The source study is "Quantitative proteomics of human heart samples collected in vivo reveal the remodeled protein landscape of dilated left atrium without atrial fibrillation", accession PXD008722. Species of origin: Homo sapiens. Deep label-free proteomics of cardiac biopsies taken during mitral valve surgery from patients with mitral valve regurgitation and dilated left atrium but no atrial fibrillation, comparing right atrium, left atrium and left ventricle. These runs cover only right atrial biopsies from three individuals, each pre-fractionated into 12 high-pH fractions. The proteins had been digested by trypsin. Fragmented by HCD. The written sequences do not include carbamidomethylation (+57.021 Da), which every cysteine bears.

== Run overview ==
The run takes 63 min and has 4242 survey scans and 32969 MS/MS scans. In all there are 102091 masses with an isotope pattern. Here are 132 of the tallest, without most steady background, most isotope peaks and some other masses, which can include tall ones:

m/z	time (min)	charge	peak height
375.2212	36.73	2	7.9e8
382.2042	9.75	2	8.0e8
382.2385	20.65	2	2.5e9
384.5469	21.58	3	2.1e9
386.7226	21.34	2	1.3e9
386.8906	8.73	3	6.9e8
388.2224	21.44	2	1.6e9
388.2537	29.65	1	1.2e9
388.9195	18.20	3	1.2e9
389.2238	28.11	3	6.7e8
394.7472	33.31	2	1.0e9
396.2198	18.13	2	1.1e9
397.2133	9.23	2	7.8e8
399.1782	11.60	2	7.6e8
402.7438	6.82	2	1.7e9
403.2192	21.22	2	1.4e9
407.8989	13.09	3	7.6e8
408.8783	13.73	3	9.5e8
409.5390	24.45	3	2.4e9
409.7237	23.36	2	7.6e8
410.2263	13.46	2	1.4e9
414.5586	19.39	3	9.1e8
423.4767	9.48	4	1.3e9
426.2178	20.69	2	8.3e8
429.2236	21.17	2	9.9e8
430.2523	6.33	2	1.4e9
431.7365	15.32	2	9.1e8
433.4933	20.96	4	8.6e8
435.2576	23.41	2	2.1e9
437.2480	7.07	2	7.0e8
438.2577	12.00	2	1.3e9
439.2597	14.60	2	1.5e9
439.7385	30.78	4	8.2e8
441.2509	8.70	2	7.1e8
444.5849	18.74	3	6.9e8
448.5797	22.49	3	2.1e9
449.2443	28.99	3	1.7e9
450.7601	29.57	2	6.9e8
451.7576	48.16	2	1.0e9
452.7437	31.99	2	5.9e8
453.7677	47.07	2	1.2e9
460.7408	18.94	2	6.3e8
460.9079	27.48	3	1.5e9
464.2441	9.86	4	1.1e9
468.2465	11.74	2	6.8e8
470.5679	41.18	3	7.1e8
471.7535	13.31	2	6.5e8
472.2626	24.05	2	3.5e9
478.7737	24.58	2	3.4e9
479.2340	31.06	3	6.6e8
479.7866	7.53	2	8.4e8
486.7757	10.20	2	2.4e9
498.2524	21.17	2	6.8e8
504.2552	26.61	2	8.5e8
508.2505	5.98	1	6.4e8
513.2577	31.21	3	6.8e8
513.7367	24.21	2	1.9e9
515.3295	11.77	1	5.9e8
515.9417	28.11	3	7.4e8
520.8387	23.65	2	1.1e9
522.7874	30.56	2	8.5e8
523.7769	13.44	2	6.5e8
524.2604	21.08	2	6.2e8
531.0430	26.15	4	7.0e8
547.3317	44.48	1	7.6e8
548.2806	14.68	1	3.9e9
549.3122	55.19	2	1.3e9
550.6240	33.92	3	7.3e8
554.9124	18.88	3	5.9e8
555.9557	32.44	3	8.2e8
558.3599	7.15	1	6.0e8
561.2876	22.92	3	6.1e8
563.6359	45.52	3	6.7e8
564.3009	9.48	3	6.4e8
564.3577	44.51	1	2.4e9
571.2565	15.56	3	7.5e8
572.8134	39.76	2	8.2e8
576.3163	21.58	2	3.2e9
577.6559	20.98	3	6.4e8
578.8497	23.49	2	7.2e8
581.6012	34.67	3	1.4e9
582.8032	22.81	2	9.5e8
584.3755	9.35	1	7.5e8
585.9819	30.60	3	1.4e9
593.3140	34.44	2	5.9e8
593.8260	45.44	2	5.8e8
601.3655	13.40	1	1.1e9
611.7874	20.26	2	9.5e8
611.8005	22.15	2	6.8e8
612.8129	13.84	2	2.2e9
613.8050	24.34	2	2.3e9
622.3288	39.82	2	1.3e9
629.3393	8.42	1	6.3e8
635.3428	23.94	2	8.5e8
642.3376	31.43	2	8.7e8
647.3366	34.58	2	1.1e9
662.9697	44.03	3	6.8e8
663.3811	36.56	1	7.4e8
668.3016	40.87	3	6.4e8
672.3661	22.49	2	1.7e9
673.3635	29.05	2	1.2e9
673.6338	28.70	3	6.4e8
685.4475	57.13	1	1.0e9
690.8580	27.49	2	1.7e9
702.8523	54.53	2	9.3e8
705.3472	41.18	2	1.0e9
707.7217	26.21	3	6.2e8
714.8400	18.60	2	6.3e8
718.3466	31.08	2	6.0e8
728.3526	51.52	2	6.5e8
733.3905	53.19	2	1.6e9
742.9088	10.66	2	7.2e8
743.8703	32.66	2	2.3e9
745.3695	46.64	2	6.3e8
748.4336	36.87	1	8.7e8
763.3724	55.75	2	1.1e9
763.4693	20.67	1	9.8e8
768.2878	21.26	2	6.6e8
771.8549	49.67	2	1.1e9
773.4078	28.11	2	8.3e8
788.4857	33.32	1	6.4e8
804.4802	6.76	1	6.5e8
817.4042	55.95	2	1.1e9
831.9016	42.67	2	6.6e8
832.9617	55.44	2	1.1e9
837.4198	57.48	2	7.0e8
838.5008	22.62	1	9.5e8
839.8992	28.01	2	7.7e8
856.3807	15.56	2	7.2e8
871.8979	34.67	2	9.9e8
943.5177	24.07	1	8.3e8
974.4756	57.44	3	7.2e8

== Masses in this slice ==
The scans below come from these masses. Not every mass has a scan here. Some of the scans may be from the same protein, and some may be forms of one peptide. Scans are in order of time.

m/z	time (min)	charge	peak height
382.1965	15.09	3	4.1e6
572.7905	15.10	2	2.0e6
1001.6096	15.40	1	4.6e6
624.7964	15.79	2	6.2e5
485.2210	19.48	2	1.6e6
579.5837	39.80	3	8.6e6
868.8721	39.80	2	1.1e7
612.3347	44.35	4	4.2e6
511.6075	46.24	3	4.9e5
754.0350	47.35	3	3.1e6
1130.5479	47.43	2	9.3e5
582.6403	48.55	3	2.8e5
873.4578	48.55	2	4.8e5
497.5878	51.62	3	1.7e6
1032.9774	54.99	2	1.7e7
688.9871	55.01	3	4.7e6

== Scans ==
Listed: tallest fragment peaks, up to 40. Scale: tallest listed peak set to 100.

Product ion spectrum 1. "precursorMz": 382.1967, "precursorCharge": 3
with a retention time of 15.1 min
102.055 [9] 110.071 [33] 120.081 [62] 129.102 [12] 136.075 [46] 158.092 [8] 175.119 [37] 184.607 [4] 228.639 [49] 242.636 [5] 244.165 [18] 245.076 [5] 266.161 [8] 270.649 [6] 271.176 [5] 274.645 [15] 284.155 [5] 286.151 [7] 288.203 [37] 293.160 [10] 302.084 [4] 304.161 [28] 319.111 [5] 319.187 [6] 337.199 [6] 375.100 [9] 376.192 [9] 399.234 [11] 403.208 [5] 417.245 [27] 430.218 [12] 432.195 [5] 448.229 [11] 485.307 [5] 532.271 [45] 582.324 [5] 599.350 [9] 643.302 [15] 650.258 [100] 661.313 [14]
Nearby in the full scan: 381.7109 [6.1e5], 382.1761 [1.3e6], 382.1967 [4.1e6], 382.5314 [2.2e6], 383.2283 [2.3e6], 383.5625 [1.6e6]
Labelled peaks: 175.119 is y1; 288.203 is y2; 417.245 is y3; 532.271 is y4; 661.313 is y5; 266.161 is b2; 337.199 is b3; 242.636 is b4++; 158.092 is y1-NH3; 271.176 is y2-NH3; 399.234 is y3-H2O; 643.302 is y5-H2O; 319.187 is b3-H2O; 376.192 is p-H2O+++; 245.076 is int ED; 102.055 is Imm-E; 110.071 is Imm-H; 120.081 is Imm-F
Peptide candidates:
1. HKAFEDELR - 99%

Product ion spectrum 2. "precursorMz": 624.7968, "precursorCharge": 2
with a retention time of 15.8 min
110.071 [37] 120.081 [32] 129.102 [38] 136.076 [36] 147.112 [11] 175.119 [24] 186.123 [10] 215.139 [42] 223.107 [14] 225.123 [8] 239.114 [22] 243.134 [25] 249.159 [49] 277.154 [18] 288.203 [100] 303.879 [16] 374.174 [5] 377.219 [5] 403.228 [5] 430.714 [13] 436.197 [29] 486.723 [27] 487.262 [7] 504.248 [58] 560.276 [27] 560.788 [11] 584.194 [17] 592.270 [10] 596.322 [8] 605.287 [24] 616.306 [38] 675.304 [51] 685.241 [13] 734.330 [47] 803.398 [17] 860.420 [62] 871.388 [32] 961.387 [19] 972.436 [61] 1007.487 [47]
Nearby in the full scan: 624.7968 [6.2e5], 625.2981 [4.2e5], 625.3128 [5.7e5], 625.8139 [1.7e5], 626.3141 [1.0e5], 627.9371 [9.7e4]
Labelled peaks: 175.119 is y1; 288.203 is y2; 403.228 is y3; 605.287 is y5; 734.330 is y6; 871.388 is y7; 436.197 is y7++; 972.436 is y8; 486.723 is y8++; 277.154 is b2; 961.387 is b8; 249.159 is a2; 215.139 is int IT; 239.114 is int TH; 110.071 is Imm-H; 136.076 is Imm-Y
Peptide candidates:
1. YITHESDDLR - 99%

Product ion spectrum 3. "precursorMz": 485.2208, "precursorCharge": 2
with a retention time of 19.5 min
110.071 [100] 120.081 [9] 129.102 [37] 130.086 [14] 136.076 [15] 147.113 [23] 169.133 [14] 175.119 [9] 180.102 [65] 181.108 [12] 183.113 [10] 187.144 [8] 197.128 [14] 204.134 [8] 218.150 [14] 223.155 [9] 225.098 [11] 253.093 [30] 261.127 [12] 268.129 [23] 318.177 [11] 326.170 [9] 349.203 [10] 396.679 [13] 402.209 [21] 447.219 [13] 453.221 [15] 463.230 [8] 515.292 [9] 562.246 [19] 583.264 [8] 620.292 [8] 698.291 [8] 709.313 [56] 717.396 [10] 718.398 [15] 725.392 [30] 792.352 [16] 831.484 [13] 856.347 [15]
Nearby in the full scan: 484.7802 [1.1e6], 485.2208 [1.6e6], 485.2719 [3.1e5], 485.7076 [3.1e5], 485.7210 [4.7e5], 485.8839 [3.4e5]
Labelled peaks: 147.113 is y1; 204.134 is y2; 318.177 is y3; 447.219 is y4; 562.246 is y5; 709.313 is y6; 856.347 is y7; 261.127 is b2; 129.102 is y1-H2O; 130.086 is y1-NH3; 792.352 is y7-CH4SO; 197.128 is b2-CH4SO; 453.221 is p-CH4SO++; 120.081 is Imm-F
Peptide candidates:
1. LM[Oxidation]FDENGK - 99%

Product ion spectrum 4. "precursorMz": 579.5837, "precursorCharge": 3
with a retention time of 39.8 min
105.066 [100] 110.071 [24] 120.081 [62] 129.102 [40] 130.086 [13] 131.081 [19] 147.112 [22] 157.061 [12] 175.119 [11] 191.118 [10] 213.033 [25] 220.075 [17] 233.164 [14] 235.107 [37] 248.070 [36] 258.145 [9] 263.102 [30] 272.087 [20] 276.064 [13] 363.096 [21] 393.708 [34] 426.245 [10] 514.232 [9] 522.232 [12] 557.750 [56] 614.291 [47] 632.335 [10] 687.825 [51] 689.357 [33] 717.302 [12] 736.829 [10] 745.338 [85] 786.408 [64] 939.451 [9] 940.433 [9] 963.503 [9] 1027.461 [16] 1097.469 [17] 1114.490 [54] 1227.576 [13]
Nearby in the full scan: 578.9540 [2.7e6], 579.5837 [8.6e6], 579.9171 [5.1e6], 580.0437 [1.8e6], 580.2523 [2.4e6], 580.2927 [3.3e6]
Labelled peaks: 147.112 is y1; 522.232 is y4; 940.433 is y7; 1027.461 is y8; 514.232 is y8++; 1114.490 is y9; 557.750 is y9++; 1227.576 is y10; 614.291 is y10++; 687.825 is y11++; 745.338 is y12++; 248.070 is b2; 363.096 is b3; 129.102 is y1-H2O; 130.086 is y1-NH3; 258.145 is y2-NH3; 1097.469 is y9-NH3; 736.829 is y12-NH3++; 220.075 is a2; 235.107 is int SF; 263.102 is int DF; 276.064 is int CD; 120.081 is Imm-F
Peptide candidates:
1. SCDFLSSFRDSCQK - 99%

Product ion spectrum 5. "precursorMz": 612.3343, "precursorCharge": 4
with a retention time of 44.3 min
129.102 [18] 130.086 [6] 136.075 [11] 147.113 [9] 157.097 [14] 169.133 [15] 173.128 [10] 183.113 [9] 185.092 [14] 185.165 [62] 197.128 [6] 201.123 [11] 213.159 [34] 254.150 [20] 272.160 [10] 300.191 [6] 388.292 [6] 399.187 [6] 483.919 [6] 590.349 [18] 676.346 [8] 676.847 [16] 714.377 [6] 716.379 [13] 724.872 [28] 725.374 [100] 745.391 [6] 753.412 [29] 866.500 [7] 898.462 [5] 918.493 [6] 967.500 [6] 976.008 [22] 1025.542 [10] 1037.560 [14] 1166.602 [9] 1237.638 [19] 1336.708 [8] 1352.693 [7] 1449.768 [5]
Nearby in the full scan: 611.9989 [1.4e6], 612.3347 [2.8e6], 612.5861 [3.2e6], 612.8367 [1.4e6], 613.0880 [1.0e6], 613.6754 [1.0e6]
Labelled peaks: 147.113 is y1; 388.292 is y3; 590.349 is y5; 753.412 is y6; 866.500 is y7; 1037.560 is y9; 1166.602 is y10; 1237.638 is y11; 1336.708 is y12; 918.493 is y17++; 976.008 is y18++; 1025.542 is y19++; 716.379 is y20+++; 745.391 is y21+++; 213.159 is b2; 300.191 is b3; 129.102 is y1-H2O; 130.086 is y1-NH3; 967.500 is y18-NH3++; 725.374 is b15-NH3++; 185.165 is a2; 157.097 is int SP-CO; 169.133 is int PV-CO; 173.128 is int LS-CO; 183.113 is int LS-H2O; 185.092 is int SP; 197.128 is int PV; 201.123 is int LS; 399.187 is int SPVD; 136.075 is Imm-Y
Peptide candidates:
1. VLSPVDSGNKLVAEGNLYSDKIK - 99%

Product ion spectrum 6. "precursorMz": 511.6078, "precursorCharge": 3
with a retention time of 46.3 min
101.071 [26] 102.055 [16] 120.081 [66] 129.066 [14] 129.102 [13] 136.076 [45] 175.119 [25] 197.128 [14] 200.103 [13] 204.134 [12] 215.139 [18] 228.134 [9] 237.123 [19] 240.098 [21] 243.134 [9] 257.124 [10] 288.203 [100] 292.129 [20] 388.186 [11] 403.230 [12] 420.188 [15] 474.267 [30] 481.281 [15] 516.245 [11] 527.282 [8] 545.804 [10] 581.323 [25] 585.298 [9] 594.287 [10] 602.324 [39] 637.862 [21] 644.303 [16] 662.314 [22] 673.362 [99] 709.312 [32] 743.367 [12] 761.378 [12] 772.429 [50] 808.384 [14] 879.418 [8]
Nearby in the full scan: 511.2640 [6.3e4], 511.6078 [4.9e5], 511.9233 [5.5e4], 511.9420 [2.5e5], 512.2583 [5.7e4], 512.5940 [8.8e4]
Labelled peaks: 175.119 is y1; 288.203 is y2; 403.230 is y3; 474.267 is y4; 602.324 is y5; 673.362 is y6; 772.429 is y7; 243.134 is b2; 662.314 is b5; 761.378 is b6; 585.298 is y5-NH3; 388.186 is b3-H2O; 516.245 is b4-H2O; 644.303 is b5-H2O; 743.367 is b6-H2O; 102.055 is a1; 215.139 is a2; 200.103 is int AQ; 228.134 is int QV; 257.124 is int QQ; 292.129 is int YQ; 420.188 is int YQQ; 101.071 is Imm-Q; 136.076 is Imm-Y
Peptide candidates:
1. ELYQQVVAQADLR - 99%

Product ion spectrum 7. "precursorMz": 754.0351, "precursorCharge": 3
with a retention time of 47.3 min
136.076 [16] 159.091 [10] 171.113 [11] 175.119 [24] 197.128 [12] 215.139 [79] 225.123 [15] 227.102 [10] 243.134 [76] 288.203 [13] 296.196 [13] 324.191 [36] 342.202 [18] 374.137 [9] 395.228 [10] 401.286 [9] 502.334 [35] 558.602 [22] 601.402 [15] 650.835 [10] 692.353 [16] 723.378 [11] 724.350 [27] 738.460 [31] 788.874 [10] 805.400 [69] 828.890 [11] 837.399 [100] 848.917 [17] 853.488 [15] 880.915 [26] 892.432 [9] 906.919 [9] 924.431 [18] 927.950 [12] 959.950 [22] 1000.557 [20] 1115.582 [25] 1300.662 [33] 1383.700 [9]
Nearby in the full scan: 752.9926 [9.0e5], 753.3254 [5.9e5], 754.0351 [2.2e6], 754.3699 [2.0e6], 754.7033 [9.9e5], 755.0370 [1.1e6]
Labelled peaks: 175.119 is y1; 288.203 is y2; 401.286 is y3; 502.334 is y4; 601.402 is y5; 738.460 is y6; 853.488 is y7; 1000.557 is y8; 1115.582 is y9; 1300.662 is y11; 650.835 is y11++; 724.350 is y12++; 788.874 is y13++; 837.399 is y14++; 880.915 is y15++; 924.431 is y16++; 959.950 is y17++; 243.134 is b2; 342.202 is b3; 1383.700 is y12-CH4SO; 692.353 is y12-CH4SO++; 805.400 is y14-CH4SO++; 828.890 is y14-NH3++; 848.917 is y15-CH4SO++; 892.432 is y16-CH4SO++; 927.950 is y17-CH4SO++; 225.123 is b2-H2O; 324.191 is b3-H2O; 395.228 is b4-H2O; 215.139 is a2; 171.113 is int VA; 227.102 is int PE; 374.137 is int PEM[Oxidation]
Peptide candidates:
1. ELVASSPEM[Oxidation]GQDFDHVTLLR - 99%

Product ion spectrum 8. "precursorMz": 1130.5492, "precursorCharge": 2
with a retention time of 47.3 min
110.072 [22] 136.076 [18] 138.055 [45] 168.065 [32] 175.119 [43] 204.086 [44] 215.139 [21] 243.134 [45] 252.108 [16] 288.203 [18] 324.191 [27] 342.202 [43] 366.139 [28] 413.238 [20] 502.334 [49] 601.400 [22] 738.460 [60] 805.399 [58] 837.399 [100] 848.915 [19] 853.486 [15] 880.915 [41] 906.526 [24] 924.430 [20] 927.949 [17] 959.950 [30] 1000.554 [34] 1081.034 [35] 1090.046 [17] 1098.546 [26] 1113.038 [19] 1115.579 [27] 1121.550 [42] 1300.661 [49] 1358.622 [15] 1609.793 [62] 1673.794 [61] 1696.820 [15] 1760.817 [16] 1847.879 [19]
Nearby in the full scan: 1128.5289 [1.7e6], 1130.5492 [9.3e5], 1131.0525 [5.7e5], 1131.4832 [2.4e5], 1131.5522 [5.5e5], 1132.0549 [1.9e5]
The same neutral mass as scan 7, at another charge and at about the same time. Shared peaks include that scan's y7, y8, y9, y11, y14++, y15++, y16++ and y17++.
Labelled peaks: 175.119 is y1; 288.203 is y2; 502.334 is y4; 601.400 is y5; 738.460 is y6; 853.486 is y7; 1000.554 is y8; 1115.579 is y9; 1300.661 is y11; 1673.794 is y14; 837.399 is y14++; 1760.817 is y15; 880.915 is y15++; 924.430 is y16++; 959.950 is y17++; 243.134 is b2; 342.202 is b3; 413.238 is b4; 1098.546 is y9-NH3; 1609.793 is y14-CH4SO; 805.399 is y14-CH4SO++; 1696.820 is y15-CH4SO; 848.915 is y15-CH4SO++; 927.949 is y17-CH4SO++; 324.191 is b3-H2O; 215.139 is a2; 1121.550 is p-H2O++; 110.072 is Imm-H
Peptide candidates:
1. ELVASSPEM[Oxidation]GQDFDHVTLLR - 99%

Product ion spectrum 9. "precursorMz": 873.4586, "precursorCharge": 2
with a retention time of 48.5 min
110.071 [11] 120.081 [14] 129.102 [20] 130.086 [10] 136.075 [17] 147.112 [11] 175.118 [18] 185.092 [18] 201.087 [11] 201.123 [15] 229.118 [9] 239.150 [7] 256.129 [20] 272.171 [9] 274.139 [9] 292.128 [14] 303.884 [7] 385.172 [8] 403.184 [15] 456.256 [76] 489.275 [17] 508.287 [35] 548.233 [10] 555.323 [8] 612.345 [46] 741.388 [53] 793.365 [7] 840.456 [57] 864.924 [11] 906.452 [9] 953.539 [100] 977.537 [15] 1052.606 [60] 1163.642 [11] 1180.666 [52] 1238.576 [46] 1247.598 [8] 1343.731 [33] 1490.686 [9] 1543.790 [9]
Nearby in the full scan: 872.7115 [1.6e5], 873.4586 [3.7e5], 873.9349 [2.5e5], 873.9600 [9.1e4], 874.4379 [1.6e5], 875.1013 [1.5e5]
Labelled peaks: 175.118 is y1; 272.171 is y2; 456.256 is y4; 555.323 is y5; 612.345 is y6; 741.388 is y7; 840.456 is y8; 953.539 is y9; 1052.606 is y10; 1180.666 is y11; 1343.731 is y12; 274.139 is b3; 403.184 is b4; 793.365 is b7; 906.452 is b8; 1163.642 is y11-NH3; 185.092 is b2-H2O; 256.129 is b3-H2O; 385.172 is b4-H2O; 548.233 is b5-H2O; 201.087 is int AE; 201.123 is int VE-CO; 229.118 is int VE; 292.128 is int YQ; 136.075 is Imm-Y
Peptide candidates:
1. TTAEYQVLVEGVPSPR - 99%
Probable co-eluting peptide: VRGGEGTGYFVDFSVR (2+, m/z 873.43): 508.287 is y4; 1238.576 is b12; 1247.598 is y11; 1490.686 is y14

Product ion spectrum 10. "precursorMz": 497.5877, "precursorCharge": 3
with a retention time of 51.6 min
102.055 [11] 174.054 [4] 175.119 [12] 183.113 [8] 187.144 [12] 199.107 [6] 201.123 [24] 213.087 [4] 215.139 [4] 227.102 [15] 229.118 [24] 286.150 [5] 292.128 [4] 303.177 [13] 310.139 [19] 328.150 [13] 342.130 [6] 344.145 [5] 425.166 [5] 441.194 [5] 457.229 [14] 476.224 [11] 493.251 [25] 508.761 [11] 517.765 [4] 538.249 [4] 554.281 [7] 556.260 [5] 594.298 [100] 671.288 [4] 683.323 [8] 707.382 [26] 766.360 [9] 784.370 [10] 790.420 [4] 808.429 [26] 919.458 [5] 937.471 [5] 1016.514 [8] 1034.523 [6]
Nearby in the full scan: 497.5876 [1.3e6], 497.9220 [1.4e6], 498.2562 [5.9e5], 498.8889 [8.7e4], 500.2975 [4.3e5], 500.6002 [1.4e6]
Labelled peaks: 175.119 is y1; 303.177 is y2; 493.251 is y3; 594.298 is y4; 707.382 is y5; 808.429 is y6; 937.471 is y7; 1034.523 is y8; 517.765 is y8++; 229.118 is b2; 457.229 is b4; 554.281 is b5; 683.323 is b6; 784.370 is b7; 286.150 is y2-NH3; 476.224 is y3-NH3; 790.420 is y6-H2O; 919.458 is y7-H2O; 1016.514 is y8-H2O; 508.761 is y8-H2O++; 766.360 is b7-H2O; 201.123 is a2; 187.144 is int TI-CO; 199.107 is int PE-CO; 213.087 is int DP; 215.139 is int TI; 227.102 is int PE; 292.128 is int TW[Trp->Kynurenin]; 310.139 is int PET-H2O; 328.150 is int PET; 342.130 is int DPE; 344.145 is int DID; 441.194 is int DIDP; 102.055 is Imm-E
Peptide candidates:
1. LDIDPETITW[Trp->Kynurenin]QR - 90%

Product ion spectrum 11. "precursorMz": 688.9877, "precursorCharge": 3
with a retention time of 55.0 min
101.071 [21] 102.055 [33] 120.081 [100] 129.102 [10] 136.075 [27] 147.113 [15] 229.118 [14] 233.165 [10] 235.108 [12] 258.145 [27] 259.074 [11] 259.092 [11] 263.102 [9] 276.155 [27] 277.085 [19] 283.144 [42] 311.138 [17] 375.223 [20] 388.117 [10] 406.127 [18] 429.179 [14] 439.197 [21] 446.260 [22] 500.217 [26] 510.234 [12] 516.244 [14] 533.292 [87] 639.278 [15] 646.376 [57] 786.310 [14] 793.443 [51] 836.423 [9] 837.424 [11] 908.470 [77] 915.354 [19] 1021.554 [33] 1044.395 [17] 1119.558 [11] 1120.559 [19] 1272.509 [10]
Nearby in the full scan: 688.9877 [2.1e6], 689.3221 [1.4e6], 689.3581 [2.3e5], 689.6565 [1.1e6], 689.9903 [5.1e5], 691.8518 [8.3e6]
Labelled peaks: 147.113 is y1; 276.155 is y2; 375.223 is y3; 446.260 is y4; 533.292 is y5; 646.376 is y6; 793.443 is y7; 908.470 is y8; 1021.554 is y9; 311.138 is b2; 439.197 is b3; 510.234 is b4; 639.278 is b5; 786.310 is b6; 915.354 is b7; 1044.395 is b8; 1272.509 is b10; 129.102 is y1-H2O; 258.145 is y2-H2O; 283.144 is a2; 229.118 is int LD; 235.108 is int DF-CO; 259.074 is int EM[Oxidation]-H2O; 259.092 is int EE; 263.102 is int DF; 277.085 is int EM[Oxidation]; 388.117 is int EM[Oxidation]E-H2O; 406.127 is int EM[Oxidation]E; 101.071 is Imm-Q; 102.055 is Imm-E; 120.081 is Imm-F; 136.075 is Imm-Y
Peptide candidates:
1. FYQAEM[Oxidation]EELDFISAVEK - 99%

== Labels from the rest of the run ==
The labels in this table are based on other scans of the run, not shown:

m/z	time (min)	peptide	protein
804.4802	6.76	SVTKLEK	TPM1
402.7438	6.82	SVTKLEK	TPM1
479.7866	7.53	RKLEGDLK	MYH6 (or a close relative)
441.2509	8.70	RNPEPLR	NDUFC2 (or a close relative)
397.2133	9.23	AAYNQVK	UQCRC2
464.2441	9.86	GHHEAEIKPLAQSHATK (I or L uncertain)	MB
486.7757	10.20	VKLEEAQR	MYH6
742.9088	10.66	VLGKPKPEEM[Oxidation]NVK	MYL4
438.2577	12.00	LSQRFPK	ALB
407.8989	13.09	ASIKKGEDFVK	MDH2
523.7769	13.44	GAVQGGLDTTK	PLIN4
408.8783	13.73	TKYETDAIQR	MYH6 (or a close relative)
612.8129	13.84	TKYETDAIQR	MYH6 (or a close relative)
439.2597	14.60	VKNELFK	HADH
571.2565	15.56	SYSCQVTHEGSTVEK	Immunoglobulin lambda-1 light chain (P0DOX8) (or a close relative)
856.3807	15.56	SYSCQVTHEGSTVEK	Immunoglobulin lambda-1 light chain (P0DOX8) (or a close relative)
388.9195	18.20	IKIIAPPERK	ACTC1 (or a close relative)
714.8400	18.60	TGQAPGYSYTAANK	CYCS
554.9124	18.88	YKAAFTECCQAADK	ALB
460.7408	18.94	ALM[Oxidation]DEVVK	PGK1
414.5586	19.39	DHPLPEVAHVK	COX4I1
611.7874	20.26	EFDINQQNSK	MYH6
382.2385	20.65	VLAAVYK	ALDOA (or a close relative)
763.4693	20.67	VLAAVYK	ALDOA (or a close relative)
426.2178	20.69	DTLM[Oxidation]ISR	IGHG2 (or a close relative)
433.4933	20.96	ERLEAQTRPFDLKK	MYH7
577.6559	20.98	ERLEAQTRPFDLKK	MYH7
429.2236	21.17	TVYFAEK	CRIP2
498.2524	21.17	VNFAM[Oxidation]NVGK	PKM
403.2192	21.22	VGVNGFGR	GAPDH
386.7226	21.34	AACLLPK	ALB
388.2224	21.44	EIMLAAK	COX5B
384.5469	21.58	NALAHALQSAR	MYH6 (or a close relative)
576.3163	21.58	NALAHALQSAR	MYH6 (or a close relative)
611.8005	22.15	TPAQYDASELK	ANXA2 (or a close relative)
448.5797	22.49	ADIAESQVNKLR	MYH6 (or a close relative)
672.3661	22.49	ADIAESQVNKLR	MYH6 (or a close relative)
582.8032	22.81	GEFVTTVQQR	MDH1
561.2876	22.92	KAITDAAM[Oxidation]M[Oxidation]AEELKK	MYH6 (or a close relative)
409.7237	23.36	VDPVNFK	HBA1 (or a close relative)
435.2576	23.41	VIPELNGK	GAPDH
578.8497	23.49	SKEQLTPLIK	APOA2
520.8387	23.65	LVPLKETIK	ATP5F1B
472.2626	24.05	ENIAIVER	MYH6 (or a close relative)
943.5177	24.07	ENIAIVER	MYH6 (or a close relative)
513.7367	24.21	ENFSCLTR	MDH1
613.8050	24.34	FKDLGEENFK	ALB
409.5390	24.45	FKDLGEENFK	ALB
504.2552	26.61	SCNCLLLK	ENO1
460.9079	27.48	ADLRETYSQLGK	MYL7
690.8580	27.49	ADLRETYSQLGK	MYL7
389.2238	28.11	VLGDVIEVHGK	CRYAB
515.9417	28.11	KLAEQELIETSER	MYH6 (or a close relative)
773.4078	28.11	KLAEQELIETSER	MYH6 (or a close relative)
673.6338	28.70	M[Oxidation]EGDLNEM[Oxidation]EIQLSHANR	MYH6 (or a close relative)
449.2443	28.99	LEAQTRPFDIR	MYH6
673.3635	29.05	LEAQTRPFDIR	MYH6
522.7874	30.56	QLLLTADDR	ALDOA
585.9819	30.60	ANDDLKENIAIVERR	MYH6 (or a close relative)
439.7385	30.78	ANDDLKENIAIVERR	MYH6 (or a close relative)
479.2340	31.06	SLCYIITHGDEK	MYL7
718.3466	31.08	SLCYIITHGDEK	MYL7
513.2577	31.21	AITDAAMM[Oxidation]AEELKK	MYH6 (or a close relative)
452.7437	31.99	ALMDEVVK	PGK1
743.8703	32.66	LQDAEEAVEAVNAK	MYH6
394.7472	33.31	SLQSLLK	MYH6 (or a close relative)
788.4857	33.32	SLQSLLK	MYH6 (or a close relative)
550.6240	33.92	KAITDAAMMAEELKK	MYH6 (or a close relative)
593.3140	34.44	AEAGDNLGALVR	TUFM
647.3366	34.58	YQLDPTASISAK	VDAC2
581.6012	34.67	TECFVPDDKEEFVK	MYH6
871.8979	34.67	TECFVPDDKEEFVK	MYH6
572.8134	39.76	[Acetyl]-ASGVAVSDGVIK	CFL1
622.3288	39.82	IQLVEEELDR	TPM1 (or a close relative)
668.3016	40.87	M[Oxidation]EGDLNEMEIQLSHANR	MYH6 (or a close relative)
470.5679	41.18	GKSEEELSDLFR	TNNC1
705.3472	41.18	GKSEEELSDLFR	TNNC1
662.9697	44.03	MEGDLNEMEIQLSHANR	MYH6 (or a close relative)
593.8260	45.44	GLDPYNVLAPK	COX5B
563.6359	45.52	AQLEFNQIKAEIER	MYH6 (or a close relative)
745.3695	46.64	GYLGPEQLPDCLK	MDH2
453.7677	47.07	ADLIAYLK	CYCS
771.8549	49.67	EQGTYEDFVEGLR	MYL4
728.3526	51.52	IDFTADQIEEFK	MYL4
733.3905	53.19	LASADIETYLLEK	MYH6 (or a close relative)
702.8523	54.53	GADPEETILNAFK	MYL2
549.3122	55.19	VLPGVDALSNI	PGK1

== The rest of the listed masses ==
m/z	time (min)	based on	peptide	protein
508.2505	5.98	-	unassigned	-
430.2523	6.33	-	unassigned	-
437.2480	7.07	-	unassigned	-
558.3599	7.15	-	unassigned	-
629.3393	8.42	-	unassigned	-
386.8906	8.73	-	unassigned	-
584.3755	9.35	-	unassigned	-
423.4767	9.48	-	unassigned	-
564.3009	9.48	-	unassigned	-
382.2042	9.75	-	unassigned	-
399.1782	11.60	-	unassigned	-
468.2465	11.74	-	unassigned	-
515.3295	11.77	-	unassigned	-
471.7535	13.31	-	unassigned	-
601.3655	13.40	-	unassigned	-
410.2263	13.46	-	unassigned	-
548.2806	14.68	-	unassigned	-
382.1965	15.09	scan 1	HKAFEDELR	SPTB
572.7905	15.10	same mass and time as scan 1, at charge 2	HKAFEDELR	SPTB
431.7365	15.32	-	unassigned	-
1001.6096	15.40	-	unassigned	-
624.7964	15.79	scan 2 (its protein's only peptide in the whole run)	YITHESDDLR	PRKD1 (rests on one peptide)
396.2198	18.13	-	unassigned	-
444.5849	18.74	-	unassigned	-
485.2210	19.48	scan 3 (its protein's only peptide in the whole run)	LM[Oxidation]FDENGK	MTIF2 (rests on one peptide)
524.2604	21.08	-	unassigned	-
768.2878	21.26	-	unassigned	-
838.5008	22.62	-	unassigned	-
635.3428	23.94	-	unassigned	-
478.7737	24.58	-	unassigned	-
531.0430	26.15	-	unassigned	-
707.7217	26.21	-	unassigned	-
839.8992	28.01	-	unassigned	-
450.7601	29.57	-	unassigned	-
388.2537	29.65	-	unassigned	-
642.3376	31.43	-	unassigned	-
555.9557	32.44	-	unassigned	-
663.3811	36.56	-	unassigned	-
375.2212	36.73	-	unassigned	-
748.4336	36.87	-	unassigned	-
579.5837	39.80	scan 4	SCDFLSSFRDSCQK	SERPINB6
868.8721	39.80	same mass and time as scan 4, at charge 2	SCDFLSSFRDSCQK	SERPINB6
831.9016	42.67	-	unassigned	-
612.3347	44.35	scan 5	VLSPVDSGNKLVAEGNLYSDKIK	SPTB
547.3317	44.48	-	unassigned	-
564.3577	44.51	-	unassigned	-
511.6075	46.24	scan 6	ELYQQVVAQADLR	SPTB
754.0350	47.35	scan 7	ELVASSPEM[Oxidation]GQDFDHVTLLR	SPTB
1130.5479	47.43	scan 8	ELVASSPEM[Oxidation]GQDFDHVTLLR	SPTB
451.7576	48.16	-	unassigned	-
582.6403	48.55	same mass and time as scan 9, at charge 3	TTAEYQVLVEGVPSPR	PECAM1
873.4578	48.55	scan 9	TTAEYQVLVEGVPSPR	PECAM1
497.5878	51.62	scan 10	LDIDPETITW[Trp->Kynurenin]QR	MTHFD1
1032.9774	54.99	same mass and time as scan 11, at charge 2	FYQAEM[Oxidation]EELDFISAVEK	SERPINB6
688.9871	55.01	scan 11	FYQAEM[Oxidation]EELDFISAVEK	SERPINB6
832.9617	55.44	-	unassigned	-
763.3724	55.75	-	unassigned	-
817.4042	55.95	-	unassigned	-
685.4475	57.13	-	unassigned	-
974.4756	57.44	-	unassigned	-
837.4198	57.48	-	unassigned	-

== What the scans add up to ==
- Scans 1, 5, 6, 7 and 8: 4 peptides of Spectrin beta chain, erythrocytic (SPTB, P11277). These scans cover residues 679-687, 828-840, 1224-1246 and 1710-1729 of its 2137 residues.
- Scans 4 and 11: 2 peptides of Serpin B6 (SERPINB6, P35237). These scans cover residues 99-129 of its 376 residues.